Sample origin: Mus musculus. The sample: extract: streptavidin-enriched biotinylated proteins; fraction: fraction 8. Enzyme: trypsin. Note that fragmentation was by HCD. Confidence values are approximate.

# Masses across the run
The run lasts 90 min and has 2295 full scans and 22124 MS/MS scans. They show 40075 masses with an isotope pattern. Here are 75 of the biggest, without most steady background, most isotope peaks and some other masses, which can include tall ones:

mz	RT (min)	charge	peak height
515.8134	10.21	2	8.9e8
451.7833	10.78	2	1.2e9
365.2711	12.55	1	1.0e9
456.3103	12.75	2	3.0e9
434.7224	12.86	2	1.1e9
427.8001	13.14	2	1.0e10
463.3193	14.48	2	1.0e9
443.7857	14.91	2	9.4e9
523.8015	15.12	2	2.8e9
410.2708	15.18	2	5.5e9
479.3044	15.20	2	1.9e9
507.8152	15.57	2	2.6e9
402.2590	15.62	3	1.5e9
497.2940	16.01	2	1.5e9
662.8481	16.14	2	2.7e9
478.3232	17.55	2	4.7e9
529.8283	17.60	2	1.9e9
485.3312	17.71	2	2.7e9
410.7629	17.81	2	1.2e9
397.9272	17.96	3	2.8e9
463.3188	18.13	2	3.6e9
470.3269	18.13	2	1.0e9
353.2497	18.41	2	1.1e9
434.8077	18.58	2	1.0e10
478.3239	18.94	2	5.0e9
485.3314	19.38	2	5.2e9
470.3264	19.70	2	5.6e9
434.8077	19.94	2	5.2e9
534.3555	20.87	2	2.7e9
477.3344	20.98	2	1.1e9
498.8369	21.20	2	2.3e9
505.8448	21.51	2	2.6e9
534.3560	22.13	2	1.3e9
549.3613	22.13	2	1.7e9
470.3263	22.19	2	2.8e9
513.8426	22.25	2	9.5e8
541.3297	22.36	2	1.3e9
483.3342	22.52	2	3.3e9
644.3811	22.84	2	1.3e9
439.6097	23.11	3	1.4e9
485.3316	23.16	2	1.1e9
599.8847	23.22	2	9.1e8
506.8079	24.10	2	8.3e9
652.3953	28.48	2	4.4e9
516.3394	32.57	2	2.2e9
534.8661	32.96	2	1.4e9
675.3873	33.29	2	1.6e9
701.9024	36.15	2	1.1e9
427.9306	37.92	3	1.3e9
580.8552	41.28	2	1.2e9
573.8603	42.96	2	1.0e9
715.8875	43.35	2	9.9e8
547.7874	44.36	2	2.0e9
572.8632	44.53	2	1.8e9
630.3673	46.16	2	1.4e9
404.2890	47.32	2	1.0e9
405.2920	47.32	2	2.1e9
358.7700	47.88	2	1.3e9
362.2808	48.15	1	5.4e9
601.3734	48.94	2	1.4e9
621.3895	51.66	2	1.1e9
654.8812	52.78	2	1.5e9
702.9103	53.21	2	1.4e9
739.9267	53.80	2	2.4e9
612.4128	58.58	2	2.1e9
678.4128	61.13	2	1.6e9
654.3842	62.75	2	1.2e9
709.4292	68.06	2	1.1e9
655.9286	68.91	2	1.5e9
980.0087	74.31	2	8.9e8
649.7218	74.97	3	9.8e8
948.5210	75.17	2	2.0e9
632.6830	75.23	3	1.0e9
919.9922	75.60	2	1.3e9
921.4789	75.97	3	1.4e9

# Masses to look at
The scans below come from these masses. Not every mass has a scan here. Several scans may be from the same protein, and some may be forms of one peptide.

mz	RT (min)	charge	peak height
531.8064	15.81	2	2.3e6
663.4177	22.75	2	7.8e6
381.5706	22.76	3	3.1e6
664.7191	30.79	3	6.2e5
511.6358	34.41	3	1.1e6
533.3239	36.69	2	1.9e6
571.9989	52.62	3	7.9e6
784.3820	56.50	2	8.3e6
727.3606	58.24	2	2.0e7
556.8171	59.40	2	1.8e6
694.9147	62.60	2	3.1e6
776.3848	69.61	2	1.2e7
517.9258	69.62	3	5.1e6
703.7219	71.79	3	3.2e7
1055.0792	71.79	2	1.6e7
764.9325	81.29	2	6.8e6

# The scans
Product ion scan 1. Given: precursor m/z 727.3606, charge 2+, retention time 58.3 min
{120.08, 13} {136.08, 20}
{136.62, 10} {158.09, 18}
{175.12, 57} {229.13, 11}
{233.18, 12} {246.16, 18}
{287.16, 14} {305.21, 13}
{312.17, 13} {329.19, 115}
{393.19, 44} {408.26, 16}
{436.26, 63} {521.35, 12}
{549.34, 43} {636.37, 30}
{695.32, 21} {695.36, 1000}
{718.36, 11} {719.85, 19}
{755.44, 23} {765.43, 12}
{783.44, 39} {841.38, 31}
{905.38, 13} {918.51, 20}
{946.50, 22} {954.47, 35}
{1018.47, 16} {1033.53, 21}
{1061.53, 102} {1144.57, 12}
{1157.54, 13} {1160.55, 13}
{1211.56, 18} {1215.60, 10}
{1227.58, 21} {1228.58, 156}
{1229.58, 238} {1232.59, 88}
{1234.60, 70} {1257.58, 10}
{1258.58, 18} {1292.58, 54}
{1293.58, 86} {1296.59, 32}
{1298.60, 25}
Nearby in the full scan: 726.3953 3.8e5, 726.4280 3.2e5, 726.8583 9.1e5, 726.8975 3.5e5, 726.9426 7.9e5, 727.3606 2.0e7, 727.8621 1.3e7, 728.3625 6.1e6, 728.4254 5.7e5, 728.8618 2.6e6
Marked peaks: 120.08 is imm. F, 136.08 is imm. Y, 158.09 is y1-NH3, 175.12 is y1, 229.13 is y2-NH3, 246.16 is y2, 305.21 is intact tag, 329.19 is y3-CH4SO, 393.19 is y3, 408.26 is a1, 436.26 is b1, 521.35 is a2, 549.34 is b2, 636.37 is b3, 695.36 is prec-CH4SO^2, 718.36 is prec-H2O^2, 755.44 is a4, 765.43 is b4-H2O, 783.44 is b4, 841.38 is y7-CH4SO, 905.38 is y7, 918.51 is a5, 946.50 is b5, 954.47 is y8-CH4SO, 1018.47 is y8, 1033.53 is a6, 1061.53 is b6, 1144.57 is b7-CH4SO, 1215.60 is b8-CH4SO
Possible identities:
  [+304.2071]-MISFYDM[+15.9949]AR - very high, 99%
Source protein: V-type proton ATPase catalytic subunit A (Atp6v1a, P50516)

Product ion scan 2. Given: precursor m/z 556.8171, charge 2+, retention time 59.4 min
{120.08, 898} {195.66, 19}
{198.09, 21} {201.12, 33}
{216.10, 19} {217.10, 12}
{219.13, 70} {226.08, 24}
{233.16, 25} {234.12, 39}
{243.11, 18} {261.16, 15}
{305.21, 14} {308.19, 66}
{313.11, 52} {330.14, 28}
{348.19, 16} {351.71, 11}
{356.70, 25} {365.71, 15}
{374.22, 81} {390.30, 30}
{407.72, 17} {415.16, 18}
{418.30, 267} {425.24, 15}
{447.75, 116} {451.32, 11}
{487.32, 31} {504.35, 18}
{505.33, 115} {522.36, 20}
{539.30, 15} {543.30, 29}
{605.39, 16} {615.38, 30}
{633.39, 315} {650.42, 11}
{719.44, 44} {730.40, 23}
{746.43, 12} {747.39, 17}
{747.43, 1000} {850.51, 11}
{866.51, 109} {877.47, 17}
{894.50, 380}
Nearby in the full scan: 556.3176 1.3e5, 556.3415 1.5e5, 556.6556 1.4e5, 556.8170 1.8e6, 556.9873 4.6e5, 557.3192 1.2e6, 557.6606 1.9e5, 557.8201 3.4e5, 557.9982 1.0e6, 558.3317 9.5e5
Marked peaks: 120.08 is imm. F, 198.09 is internal SQ-H2O, 201.12 is y2-H2O, 216.10 is internal SQ, 219.13 is y2, 233.16 is internal FL-CO, 243.11 is internal QN, 261.16 is internal FL, 305.21 is intact tag, 330.14 is internal SQN, 348.19 is y3-H2O, 390.30 is a1, 418.30 is b1, 487.32 is b2-H2O, 505.33 is b2, 605.39 is a3, 615.38 is b3-H2O, 633.39 is b3, 719.44 is a4, 730.40 is b4-NH3, 747.43 is b4, 866.51 is a5, 877.47 is b5-NH3, 894.50 is b5
Possible identities:
  [+304.2071]-ISQNFLS - very high, 98%
Source protein: Active breakpoint cluster region-related protein (Abr, Q5SSL4) (or a close relative)

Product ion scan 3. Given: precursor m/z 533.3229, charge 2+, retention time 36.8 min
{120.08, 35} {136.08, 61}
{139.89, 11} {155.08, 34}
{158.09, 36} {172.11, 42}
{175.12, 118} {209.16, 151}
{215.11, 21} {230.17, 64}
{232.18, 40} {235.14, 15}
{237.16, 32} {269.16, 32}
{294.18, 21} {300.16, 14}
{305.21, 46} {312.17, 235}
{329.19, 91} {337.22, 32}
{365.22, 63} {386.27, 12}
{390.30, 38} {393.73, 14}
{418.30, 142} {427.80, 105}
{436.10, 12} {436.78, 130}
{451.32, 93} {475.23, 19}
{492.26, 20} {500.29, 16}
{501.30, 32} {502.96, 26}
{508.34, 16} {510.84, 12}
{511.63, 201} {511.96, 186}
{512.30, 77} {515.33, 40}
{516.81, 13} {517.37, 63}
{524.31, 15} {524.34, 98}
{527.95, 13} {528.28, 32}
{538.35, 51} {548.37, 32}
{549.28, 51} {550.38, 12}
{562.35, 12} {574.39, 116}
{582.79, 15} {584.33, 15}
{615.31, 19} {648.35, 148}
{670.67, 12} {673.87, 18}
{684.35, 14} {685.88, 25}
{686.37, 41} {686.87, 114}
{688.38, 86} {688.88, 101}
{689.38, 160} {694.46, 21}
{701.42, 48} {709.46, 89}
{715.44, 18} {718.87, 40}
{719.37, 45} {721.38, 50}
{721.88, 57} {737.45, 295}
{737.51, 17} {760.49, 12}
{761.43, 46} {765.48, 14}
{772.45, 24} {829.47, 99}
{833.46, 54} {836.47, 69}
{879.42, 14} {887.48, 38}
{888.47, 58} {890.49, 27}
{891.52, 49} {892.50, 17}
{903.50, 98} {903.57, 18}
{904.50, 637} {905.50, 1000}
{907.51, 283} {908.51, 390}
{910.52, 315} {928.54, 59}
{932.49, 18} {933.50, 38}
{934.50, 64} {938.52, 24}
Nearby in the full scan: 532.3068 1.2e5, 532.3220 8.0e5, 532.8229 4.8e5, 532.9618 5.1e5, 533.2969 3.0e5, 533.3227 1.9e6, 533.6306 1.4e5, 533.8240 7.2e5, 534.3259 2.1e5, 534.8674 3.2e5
Marked peaks: 136.08 is imm. Y, 158.09 is y1-NH3, 175.12 is y1, 215.11 is y2-NH3, 305.21 is intact tag, 312.17 is y3-NH3, 329.19 is y3, 390.30 is a1, 418.30 is b1, 475.23 is y4-NH3, 492.26 is y4, 517.37 is b2, 524.31 is prec-H2O^2, 549.28 is y5, 574.39 is b3, 648.35 is y6, 709.46 is a4, 737.45 is b4, 891.52 is b6
Possible identities:
  [+304.2071]-LVGYPGR - high, 95%
Source protein: Exostosin-2 (Ext2, P70428)

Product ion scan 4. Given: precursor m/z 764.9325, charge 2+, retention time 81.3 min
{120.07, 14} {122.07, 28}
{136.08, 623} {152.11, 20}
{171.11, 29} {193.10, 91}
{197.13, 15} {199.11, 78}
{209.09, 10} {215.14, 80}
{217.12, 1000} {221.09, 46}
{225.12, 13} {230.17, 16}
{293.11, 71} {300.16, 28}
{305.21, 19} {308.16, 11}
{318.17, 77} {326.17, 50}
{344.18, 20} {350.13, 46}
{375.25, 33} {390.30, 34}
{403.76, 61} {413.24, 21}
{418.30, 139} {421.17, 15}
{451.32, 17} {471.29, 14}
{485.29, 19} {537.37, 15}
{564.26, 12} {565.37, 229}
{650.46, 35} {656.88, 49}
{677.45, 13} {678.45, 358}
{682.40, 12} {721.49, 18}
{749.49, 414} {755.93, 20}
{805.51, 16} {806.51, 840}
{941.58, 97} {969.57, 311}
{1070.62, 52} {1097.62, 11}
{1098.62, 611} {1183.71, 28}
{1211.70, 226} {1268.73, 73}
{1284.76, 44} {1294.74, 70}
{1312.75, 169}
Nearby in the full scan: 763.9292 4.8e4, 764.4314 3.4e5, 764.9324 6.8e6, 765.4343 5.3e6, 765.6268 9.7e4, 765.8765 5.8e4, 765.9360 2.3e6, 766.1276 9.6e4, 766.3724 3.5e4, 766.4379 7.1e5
Marked peaks: 120.07 is y1, 136.08 is imm. Y, 193.10 is internal GY-CO, 197.13 is internal LT-H2O, 199.11 is y2-H2O, 215.14 is internal LT, 217.12 is y2, 221.09 is internal GY, 293.11 is internal YE, 300.16 is y3-H2O, 305.21 is intact tag, 318.17 is y3, 326.17 is internal ELT-H2O, 344.18 is internal ELT, 350.13 is internal GYE, 390.30 is a1, 413.24 is y4-H2O, 418.30 is b1, 421.17 is internal AGYE, 537.37 is a2, 565.37 is b2, 650.46 is a3, 678.45 is b3, 721.49 is a4, 749.49 is b4, 755.93 is prec-H2O^2, 806.51 is b5, 941.58 is a6, 969.57 is b6, 1070.62 is a7, 1098.62 is b7, 1183.71 is a8, 1211.70 is b8, 1284.76 is a9, 1294.74 is b9-H2O, 1312.75 is b9
Possible identities:
  [+304.2071]-LFLAGYELTPT - very high, 99%
Source protein: Vacuolar protein sorting-associated protein 26B (Vps26b, Q8C0E2)

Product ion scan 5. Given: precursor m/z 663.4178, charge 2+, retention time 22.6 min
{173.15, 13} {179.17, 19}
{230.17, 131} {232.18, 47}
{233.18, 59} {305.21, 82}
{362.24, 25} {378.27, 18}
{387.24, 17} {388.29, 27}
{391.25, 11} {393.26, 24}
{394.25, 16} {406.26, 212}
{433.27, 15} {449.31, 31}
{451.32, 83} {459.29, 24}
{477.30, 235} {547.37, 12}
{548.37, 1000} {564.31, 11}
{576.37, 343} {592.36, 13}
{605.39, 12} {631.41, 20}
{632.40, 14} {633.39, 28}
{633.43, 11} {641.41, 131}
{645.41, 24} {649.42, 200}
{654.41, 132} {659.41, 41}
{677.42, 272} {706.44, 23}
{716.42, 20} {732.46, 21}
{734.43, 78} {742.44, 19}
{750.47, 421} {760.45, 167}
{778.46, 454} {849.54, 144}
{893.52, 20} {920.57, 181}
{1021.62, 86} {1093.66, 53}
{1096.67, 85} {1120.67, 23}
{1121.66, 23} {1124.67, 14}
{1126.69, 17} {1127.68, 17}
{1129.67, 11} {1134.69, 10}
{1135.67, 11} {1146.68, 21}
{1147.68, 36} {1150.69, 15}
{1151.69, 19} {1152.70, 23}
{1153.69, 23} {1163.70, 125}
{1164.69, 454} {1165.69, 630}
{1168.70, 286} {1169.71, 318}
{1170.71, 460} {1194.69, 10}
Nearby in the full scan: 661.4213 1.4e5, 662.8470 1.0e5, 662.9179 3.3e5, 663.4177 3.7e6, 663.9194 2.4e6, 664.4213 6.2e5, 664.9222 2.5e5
Marked peaks: 305.21 is intact tag, 378.27 is a1, 406.26 is b1, 449.31 is a2, 451.32 is y1, 459.29 is b2-H2O, 477.30 is b2, 548.37 is y2, 576.37 is b3, 631.41 is y3-H2O, 649.42 is y3, 654.41 is prec-H2O^2, 659.41 is b4-H2O, 677.42 is b4, 732.46 is y4-H2O, 750.47 is y4, 760.45 is b5-H2O, 778.46 is b5, 849.54 is y5, 920.57 is y6
Possible identities:
  [+304.2071]-TAVTTPK[+304.2071] - very high, 99%
Source protein: Active breakpoint cluster region-related protein (Abr, Q5SSL4)

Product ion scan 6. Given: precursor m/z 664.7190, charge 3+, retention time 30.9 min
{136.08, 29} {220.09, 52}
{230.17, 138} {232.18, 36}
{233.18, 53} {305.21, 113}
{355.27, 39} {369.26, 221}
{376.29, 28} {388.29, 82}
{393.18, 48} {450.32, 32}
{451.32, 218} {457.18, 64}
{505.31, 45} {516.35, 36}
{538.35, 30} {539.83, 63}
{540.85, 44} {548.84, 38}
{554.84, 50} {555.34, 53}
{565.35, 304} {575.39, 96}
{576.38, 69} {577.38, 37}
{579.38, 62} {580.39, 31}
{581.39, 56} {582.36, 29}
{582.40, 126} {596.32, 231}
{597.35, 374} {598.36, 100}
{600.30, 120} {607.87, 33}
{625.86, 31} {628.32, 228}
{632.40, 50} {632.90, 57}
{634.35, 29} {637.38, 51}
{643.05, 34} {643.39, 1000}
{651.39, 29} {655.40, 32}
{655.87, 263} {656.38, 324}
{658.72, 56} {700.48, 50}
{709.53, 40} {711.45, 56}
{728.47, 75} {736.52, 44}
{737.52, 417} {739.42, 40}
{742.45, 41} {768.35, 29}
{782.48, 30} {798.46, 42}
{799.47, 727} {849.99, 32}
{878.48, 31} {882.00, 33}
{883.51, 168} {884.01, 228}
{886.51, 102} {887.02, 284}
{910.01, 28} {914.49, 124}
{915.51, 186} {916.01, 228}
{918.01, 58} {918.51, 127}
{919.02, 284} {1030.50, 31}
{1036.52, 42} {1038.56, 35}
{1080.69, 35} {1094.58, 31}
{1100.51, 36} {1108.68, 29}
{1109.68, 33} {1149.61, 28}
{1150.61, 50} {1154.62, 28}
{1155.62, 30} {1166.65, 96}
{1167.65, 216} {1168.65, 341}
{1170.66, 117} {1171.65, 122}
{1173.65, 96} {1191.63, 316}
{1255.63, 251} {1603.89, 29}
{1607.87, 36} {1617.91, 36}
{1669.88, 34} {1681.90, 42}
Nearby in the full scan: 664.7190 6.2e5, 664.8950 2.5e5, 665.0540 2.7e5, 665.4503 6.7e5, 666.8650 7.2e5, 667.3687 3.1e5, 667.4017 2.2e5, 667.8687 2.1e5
Marked peaks: 136.08 is imm. Y, 305.21 is intact tag, 369.26 is b1^2, 451.32 is y1, 457.18 is internal PPM[+15.9949]N[+0.9840], 539.83 is b4^2, 579.38 is y2, 596.32 is y8-CH4SO^2, 597.35 is b5^2, 625.86 is b6^2, 628.32 is y8^2, 643.39 is prec-CH4SO^3, 658.72 is prec-H2O^3, 709.53 is a1, 737.52 is b1, 742.45 is y3, 799.47 is y4, 914.49 is y5, 1094.58 is y7-CH4SO, 1191.63 is y8-CH4SO, 1255.63 is y8
Possible identities:
  [+304.2071]-K[+304.2071]PPM[+15.9949]N[+0.9840]GYQK[+304.2071] - high, 95%
Source protein: Nucleolar transcription factor 1 (Ubtf, P25976)

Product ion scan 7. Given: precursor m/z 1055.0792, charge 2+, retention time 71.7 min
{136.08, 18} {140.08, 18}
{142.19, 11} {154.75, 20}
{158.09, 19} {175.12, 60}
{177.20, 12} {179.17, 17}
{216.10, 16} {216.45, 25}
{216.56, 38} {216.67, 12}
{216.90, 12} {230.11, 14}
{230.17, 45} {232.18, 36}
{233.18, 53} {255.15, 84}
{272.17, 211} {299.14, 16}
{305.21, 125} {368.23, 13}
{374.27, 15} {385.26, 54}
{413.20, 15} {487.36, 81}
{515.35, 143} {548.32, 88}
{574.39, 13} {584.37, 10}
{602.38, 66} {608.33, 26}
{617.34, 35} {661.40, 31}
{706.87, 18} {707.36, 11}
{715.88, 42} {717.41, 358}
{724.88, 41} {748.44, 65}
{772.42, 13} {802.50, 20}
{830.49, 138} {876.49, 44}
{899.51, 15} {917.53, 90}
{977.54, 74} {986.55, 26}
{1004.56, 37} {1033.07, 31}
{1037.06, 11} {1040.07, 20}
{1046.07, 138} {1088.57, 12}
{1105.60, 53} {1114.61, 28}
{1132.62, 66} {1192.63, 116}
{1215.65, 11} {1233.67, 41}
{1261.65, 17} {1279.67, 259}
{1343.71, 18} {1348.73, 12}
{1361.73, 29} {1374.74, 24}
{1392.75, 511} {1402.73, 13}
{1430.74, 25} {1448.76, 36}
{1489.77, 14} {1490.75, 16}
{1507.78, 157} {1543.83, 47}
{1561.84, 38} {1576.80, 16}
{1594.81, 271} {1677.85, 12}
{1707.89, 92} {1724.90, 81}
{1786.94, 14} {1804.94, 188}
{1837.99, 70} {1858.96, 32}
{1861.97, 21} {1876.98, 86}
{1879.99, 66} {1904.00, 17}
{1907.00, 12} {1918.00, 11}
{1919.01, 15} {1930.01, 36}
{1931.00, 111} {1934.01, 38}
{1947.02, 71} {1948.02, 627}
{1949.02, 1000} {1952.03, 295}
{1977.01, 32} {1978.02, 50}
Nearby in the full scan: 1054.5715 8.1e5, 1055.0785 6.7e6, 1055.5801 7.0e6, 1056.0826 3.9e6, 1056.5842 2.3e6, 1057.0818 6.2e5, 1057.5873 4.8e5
Marked peaks: 136.08 is imm. Y, 158.09 is y1-NH3, 175.12 is y1, 216.10 is internal SQ, 230.11 is internal QT, 255.15 is y2-NH3, 272.17 is y2, 305.21 is intact tag, 368.23 is y3-NH3, 374.27 is a1, 385.26 is y3, 487.36 is a2, 515.35 is b2, 548.32 is y4, 574.39 is a3, 584.37 is b3-H2O, 602.38 is b3, 661.40 is y5, 717.41 is b4, 748.44 is y6, 802.50 is a5, 830.49 is b5, 876.49 is y7, 899.51 is b6-H2O, 917.53 is b6, 977.54 is y8, 986.55 is b7-H2O, 1004.56 is b7, 1046.07 is prec-H2O^2, 1088.57 is y9-NH3, 1105.60 is y9, 1114.61 is b8-H2O, 1132.62 is b8, 1192.63 is y10, 1215.65 is b9-H2O, 1233.67 is b9, 1261.65 is y11-H2O, 1279.67 is y11, 1343.71 is b10-H2O, 1361.73 is b10, 1374.74 is y12-H2O, 1392.75 is y12, 1430.74 is b11-H2O, 1448.76 is b11, 1489.77 is y13-H2O, 1490.75 is y13-NH3, 1507.78 is y13, 1543.83 is b12-H2O, 1561.84 is b12, 1576.80 is y14-H2O, 1594.81 is y14, 1707.89 is y15, 1724.90 is b13, 1837.99 is b14, 1918.00 is b15-NH3, 1919.01 is b15-NH3 iso1
Possible identities:
  [+304.2071]-PLSDISSQTQSIYIPR - very high, 99%
Source protein: V-type proton ATPase catalytic subunit A (Atp6v1a, P50516)

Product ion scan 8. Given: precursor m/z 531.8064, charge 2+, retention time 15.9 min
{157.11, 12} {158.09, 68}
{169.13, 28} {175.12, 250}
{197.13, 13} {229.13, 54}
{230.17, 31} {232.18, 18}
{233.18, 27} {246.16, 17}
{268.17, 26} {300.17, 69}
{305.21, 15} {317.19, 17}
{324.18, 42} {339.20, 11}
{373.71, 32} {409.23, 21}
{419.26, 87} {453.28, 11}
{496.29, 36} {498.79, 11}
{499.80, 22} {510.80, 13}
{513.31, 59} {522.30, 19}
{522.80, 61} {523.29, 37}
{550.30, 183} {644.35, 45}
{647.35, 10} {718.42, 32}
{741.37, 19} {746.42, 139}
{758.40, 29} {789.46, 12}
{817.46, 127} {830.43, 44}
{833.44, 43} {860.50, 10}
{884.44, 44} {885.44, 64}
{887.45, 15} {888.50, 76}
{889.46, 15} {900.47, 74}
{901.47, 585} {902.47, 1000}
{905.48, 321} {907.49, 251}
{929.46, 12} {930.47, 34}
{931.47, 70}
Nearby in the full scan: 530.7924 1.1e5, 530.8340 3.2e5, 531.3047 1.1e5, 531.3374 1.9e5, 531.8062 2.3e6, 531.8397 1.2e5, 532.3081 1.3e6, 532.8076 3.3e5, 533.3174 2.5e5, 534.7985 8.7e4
Marked peaks: 157.11 is y1-H2O, 158.09 is y1-NH3, 175.12 is y1, 229.13 is y2-NH3, 246.16 is y2, 268.17 is internal PVA, 300.17 is y3-NH3, 305.21 is intact tag, 317.19 is y3, 339.20 is internal PVAA, 419.26 is b1, 496.29 is y5-NH3, 513.31 is y5, 522.30 is a2, 522.80 is prec-H2O^2, 523.29 is prec-NH3^2, 550.30 is b2, 644.35 is y6, 647.35 is b3, 718.42 is a4, 746.42 is b4, 789.46 is a5, 817.46 is b5, 860.50 is a6, 888.50 is b6
Possible identities:
  [+304.2071]-NMPVAAR - very high, 99%
Source protein: V-type proton ATPase catalytic subunit A (Atp6v1a, P50516)

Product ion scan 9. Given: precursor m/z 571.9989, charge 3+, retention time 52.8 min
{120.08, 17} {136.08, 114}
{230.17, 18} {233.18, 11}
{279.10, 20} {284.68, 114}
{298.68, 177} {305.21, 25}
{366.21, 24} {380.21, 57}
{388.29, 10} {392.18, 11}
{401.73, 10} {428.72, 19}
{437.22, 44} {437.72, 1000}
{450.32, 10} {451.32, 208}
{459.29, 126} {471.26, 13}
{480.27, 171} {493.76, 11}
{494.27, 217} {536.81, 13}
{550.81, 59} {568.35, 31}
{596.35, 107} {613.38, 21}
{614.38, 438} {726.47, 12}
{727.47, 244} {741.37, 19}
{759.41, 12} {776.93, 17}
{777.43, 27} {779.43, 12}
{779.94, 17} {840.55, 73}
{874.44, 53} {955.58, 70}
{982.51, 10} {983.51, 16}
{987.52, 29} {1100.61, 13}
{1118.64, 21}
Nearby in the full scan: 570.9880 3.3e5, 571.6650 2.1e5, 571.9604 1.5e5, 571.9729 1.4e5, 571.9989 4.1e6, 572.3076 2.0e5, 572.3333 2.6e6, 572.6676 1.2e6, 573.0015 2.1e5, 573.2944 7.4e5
Marked peaks: 136.08 is imm. Y, 279.10 is internal YD, 298.68 is b3^2, 305.21 is intact tag, 380.21 is b4^2, 392.18 is internal YDI, 428.72 is b5-H2O^2, 437.72 is b5^2, 451.32 is y1, 459.29 is b2, 494.27 is b6^2, 550.81 is b7^2, 568.35 is a3, 596.35 is b3, 614.38 is y2, 727.47 is y3, 759.41 is b4, 840.55 is y4, 874.44 is b5, 955.58 is y5, 987.52 is b6, 1100.61 is b7, 1118.64 is y6
Possible identities:
  [+304.2071]-PGHYDILYK[+304.2071] - very high, 99%
Source protein: Ubiquitin thioesterase OTUB1 (Otub1, Q7TQI3)

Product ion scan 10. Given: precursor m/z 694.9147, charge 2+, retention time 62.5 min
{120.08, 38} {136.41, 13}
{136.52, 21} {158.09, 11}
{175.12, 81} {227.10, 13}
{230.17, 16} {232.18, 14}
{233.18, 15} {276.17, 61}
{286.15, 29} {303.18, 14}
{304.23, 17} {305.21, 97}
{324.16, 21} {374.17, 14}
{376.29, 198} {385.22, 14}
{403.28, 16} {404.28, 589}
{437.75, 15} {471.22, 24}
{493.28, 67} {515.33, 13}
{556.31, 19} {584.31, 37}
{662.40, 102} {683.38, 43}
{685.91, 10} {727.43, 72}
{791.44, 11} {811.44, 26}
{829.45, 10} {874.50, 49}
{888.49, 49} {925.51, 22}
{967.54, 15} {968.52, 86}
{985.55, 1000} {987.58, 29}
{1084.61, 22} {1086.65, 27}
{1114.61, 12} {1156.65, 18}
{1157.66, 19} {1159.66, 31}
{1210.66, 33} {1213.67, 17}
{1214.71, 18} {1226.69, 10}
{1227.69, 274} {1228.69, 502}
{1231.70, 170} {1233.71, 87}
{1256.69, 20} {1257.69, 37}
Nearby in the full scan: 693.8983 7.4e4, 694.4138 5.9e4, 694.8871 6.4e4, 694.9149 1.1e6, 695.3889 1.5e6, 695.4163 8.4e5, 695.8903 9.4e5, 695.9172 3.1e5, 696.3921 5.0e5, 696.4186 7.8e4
Marked peaks: 120.08 is imm. F, 158.09 is y1-NH3, 175.12 is y1, 227.10 is internal PE, 286.15 is y2-NH3, 303.18 is y2, 305.21 is intact tag, 324.16 is internal PPE, 374.17 is internal PEF, 376.29 is a1, 385.22 is y3-NH3, 404.28 is b1, 471.22 is internal PPEF, 493.28 is y8^2, 515.33 is y4, 584.31 is internal PPEFL, 662.40 is y5, 683.38 is internal PPEFLV, 685.91 is prec-H2O^2, 727.43 is b4, 791.44 is y6, 874.50 is b5, 888.49 is y7, 967.54 is y8-H2O, 968.52 is y8-NH3, 985.55 is y8, 987.58 is b6, 1086.65 is b7, 1214.71 is b8
Possible identities:
  [+304.2071]-VPPEFLVQR - very high, 99%
Source protein: Mannosyl-oligosaccharide glucosidase (Mogs, Q80UM7)

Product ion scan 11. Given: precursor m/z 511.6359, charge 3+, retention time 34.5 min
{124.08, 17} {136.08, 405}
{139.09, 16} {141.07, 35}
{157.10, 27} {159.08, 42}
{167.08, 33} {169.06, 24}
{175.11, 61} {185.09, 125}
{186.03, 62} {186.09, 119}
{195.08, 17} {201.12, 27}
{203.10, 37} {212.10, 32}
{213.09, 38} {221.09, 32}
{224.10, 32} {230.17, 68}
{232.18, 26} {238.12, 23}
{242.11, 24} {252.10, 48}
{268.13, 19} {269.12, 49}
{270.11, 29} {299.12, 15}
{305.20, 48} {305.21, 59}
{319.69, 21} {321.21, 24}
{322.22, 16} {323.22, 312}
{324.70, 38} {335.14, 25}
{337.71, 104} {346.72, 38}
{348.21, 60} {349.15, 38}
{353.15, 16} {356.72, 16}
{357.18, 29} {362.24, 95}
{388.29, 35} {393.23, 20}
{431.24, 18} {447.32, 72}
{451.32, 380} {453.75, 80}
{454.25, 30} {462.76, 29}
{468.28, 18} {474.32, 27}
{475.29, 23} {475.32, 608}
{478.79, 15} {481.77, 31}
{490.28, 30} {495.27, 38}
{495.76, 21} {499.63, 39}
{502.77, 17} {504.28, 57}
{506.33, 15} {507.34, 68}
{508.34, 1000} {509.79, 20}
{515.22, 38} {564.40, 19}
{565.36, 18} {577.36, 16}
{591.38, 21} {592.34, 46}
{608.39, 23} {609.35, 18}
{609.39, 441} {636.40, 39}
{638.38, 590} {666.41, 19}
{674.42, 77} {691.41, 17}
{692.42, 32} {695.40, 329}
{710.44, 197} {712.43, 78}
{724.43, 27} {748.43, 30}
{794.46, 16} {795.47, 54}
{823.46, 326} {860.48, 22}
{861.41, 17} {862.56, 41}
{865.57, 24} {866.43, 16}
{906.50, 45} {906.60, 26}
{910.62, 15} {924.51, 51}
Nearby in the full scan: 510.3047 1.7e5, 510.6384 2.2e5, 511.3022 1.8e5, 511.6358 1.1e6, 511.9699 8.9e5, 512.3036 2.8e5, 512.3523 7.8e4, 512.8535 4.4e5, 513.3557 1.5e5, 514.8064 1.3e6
Marked peaks: 136.08 is imm. Y, 141.07 is internal TG-H2O, 159.08 is internal TG, 175.11 is internal TT-CO, 185.09 is internal TT-H2O, 186.09 is internal GQ, 203.10 is internal TT, 221.09 is internal YG, 305.20 is y3^2, 305.21 is intact tag, 346.72 is y4-H2O^2, 349.15 is internal YGQ, 362.24 is b1, 447.32 is a2, 451.32 is y1, 475.32 is b2, 508.34 is y2, 591.38 is y3-H2O, 609.39 is y3, 638.38 is b3, 692.42 is y4-H2O, 695.40 is b4, 710.44 is y4, 795.47 is a5, 823.46 is b5, 906.50 is b6-H2O, 924.51 is b6
Possible identities:
  [+304.2071]-GLYGQTTGK[+304.2071] - very high, 99%
Source protein: small monomeric GTPase (Sar1a, Q99JZ4) (or a close relative)

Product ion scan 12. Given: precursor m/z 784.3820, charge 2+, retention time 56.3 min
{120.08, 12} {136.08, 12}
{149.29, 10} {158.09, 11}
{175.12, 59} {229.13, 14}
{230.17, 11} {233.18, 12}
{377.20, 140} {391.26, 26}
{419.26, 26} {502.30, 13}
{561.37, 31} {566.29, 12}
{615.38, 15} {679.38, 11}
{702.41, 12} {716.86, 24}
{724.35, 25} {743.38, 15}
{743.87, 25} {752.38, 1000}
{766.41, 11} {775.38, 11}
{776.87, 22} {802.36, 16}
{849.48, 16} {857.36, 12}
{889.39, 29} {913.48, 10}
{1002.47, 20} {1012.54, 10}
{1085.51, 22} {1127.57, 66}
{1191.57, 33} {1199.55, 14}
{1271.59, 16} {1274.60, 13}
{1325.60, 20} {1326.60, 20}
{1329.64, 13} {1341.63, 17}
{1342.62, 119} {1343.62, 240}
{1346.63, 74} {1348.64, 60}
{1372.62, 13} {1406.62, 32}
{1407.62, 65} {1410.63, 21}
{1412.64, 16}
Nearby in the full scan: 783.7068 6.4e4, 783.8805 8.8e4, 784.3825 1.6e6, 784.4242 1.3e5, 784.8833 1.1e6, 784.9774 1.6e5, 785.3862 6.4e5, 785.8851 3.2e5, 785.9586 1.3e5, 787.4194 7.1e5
Marked peaks: 120.08 is imm. F, 136.08 is imm. Y, 158.09 is y1-NH3, 175.12 is y1, 229.13 is y2-NH3, 377.20 is y3, 391.26 is a1, 419.26 is b1, 502.30 is b2-CH4SO, 566.29 is b2, 615.38 is b3-CH4SO, 679.38 is b3, 702.41 is b4-CH4SO, 752.38 is prec-CH4SO^2, 766.41 is b4, 775.38 is prec-H2O^2, 802.36 is y6, 849.48 is b5-CH4SO, 889.39 is y7, 913.48 is b5, 1002.47 is y8, 1012.54 is b6-CH4SO, 1085.51 is y9-CH4SO, 1127.57 is b7-CH4SO, 1191.57 is b7, 1329.64 is b9-CH4SO
Possible identities:
  [+304.2071]-NM[+15.9949]ISFYDMAR - very high, 99%
Source protein: V-type proton ATPase catalytic subunit A (Atp6v1a, P50516)

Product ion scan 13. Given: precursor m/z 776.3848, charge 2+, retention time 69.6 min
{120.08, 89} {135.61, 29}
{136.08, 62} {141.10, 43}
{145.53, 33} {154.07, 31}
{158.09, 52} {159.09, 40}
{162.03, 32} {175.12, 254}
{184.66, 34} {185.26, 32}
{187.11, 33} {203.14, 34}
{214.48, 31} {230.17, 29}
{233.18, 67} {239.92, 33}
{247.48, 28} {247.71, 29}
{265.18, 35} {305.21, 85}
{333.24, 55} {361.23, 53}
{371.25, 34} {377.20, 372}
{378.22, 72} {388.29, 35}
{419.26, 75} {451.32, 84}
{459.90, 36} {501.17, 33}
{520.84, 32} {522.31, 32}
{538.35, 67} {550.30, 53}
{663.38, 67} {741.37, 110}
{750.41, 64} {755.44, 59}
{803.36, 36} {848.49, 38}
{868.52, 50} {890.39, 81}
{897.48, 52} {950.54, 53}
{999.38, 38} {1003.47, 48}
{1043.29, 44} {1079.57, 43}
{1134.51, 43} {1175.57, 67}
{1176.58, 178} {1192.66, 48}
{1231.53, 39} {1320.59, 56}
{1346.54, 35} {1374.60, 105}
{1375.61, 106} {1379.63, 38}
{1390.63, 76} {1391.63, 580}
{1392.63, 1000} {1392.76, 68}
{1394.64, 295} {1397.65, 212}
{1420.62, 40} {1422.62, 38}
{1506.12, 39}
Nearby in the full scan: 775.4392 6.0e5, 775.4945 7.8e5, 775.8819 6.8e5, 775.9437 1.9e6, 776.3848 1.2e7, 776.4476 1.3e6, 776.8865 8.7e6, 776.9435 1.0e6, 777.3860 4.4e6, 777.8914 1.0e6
Compared with scan 12, the neutral mass is about 15.99 Da lighter. The peaks in common include that scan's b1, y1 and y3. Moved by the same mass: that scan's b2 to 550.30, b3 to 663.38, b4 to 750.41, b5 to 897.48, b7 to 1175.57.
Marked peaks: 120.08 is imm. F, 136.08 is imm. Y, 158.09 is y1-NH3, 175.12 is y1, 305.21 is intact tag, 377.20 is y3, 419.26 is b1, 522.31 is a2, 550.30 is b2, 663.38 is b3, 750.41 is b4, 897.48 is b5, 1175.57 is b7
Possible identities:
  [+304.2071]-NMISFYDMAR - very high, 99%
Source protein: V-type proton ATPase catalytic subunit A (Atp6v1a, P50516)

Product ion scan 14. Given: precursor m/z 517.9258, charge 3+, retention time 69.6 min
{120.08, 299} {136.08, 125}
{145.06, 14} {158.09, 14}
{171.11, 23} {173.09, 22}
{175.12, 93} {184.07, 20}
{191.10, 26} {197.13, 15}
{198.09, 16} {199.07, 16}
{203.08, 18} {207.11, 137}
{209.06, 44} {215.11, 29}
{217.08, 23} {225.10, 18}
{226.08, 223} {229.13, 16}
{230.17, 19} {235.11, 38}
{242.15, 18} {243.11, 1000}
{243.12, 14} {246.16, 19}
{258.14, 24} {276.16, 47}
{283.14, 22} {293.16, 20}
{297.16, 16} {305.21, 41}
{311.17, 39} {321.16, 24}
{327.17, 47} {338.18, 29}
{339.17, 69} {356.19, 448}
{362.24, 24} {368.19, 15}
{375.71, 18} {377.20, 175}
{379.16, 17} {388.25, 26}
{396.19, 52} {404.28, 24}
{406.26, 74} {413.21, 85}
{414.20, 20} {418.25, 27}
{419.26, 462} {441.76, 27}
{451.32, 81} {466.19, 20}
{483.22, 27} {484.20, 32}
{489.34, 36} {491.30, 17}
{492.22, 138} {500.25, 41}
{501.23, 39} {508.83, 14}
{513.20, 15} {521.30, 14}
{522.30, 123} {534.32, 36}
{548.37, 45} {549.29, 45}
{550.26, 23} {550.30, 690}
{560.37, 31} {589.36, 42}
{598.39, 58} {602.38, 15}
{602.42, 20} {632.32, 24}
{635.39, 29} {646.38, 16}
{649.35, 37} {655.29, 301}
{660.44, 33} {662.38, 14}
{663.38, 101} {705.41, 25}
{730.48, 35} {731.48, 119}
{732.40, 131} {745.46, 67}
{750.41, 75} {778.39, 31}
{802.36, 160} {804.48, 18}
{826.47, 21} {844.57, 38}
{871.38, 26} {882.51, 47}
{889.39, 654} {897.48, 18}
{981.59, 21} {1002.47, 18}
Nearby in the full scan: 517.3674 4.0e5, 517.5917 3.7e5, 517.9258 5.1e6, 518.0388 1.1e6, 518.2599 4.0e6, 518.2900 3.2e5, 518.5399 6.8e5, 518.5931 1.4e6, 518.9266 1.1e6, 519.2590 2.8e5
Same neutral mass as scan 13, at another charge and at about the same time. Recurring here: scan 13's b1, b2, b3, b4, b5, y1 and y3.
Marked peaks: 120.08 is imm. F, 136.08 is imm. Y, 158.09 is y1-NH3, 175.12 is y1, 203.08 is internal MA, 207.11 is internal SF-CO, 229.13 is y2-NH3, 235.11 is internal SF, 246.16 is y2, 305.21 is intact tag, 377.20 is y3, 419.26 is b1, 492.22 is y4, 513.20 is internal SFYD, 522.30 is a2, 550.30 is b2, 635.39 is a3, 655.29 is y5, 663.38 is b3, 732.40 is b4-H2O, 750.41 is b4, 802.36 is y6, 871.38 is y7-H2O, 889.39 is y7, 897.48 is b5, 1002.47 is y8
Possible identities:
  [+304.2071]-NMISFYDMAR - very high, 99%
Source protein: V-type proton ATPase catalytic subunit A (Atp6v1a, P50516)

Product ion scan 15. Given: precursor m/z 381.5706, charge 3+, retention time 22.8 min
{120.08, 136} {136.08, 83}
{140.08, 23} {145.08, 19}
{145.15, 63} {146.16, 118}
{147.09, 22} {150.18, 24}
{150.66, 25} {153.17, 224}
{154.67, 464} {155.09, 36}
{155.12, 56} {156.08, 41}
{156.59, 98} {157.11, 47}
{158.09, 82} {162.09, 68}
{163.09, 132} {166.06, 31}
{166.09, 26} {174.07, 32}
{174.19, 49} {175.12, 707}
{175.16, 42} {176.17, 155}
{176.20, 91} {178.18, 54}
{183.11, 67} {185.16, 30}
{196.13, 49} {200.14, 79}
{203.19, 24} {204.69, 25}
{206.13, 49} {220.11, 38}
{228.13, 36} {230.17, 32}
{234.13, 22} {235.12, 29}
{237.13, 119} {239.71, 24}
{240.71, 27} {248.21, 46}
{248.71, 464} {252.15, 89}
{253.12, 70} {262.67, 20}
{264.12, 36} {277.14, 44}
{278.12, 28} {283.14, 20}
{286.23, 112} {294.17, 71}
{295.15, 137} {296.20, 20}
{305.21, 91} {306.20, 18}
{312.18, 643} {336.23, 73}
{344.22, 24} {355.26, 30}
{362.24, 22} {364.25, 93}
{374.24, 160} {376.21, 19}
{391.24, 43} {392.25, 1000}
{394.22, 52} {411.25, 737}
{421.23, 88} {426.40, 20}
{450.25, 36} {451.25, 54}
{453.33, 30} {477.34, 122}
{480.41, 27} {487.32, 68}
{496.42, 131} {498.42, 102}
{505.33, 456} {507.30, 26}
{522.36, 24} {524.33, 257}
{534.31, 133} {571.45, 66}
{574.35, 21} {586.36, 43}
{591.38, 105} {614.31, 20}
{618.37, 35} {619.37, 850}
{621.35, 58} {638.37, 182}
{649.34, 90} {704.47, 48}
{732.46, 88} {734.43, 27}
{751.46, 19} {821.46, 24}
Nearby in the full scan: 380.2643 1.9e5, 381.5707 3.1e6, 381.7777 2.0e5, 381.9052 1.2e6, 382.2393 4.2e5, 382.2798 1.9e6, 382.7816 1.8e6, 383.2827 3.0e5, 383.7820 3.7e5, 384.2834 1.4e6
Marked peaks: 156.59 is y2^2, 157.11 is y1-H2O, 158.09 is y1-NH3, 175.12 is y1, 200.14 is internal LN-CO, 206.13 is y3^2, 228.13 is internal LN, 237.13 is internal VH, 262.67 is y4^2, 294.17 is y2-H2O, 295.15 is y2-NH3, 305.21 is intact tag, 312.18 is y2, 364.25 is a1, 392.25 is b1, 394.22 is y3-NH3, 411.25 is y3, 477.34 is a2, 487.32 is b2-H2O, 505.33 is b2, 507.30 is y4-NH3, 524.33 is y4, 591.38 is a3, 619.37 is b3, 621.35 is y5-NH3, 638.37 is y5, 704.47 is a4, 732.46 is b4, 734.43 is y6-NH3, 751.46 is y6
Possible identities:
  [+304.2071]-SLNIVHR - very high, 99%
Source protein: Serine/threonine-protein kinase DCLK1 (Dclk1, Q9JLM8) (or a close relative)

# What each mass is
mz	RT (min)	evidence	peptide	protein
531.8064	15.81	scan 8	[+304.2071]-NMPVAAR	Atp6v1a
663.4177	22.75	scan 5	[+304.2071]-TAVTTPK[+304.2071]	Abr
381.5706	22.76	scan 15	[+304.2071]-SLNIVHR	Dclk1 (or a close relative)
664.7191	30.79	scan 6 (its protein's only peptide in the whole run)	[+304.2071]-K[+304.2071]PPM[+15.9949]N[+0.9840]GYQK[+304.2071]	Ubtf (rests on one peptide)
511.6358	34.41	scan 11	[+304.2071]-GLYGQTTGK[+304.2071]	Sar1a (or a close relative)
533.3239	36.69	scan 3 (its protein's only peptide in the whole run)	[+304.2071]-LVGYPGR	Ext2 (rests on one peptide)
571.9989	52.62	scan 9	[+304.2071]-PGHYDILYK[+304.2071]	Otub1
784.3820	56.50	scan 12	[+304.2071]-NM[+15.9949]ISFYDMAR	Atp6v1a
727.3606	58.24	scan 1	[+304.2071]-MISFYDM[+15.9949]AR	Atp6v1a
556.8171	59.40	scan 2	[+304.2071]-ISQNFLS	Abr (or a close relative)
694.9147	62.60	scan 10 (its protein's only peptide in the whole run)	[+304.2071]-VPPEFLVQR	Mogs (rests on one peptide)
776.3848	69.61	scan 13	[+304.2071]-NMISFYDMAR	Atp6v1a
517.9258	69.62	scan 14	[+304.2071]-NMISFYDMAR	Atp6v1a
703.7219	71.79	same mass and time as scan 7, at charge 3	[+304.2071]-PLSDISSQTQSIYIPR	Atp6v1a
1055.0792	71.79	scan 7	[+304.2071]-PLSDISSQTQSIYIPR	Atp6v1a
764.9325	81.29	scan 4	[+304.2071]-LFLAGYELTPT	Vps26b

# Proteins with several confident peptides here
- Scans 1, 7, 8, 12, 13 and 14: 4 peptides of V-type proton ATPase catalytic subunit A (Atp6v1a, P50516). These scans cover residues 105-120, 317-323 and 543-552 of its 617 residues.
- Scans 2 and 5: 2 peptides of Active breakpoint cluster region-related protein (Abr, Q5SSL4). These scans cover residues 273-279 and 290-296 of its 859 residues. 1 of the peptides could also come from a close relative.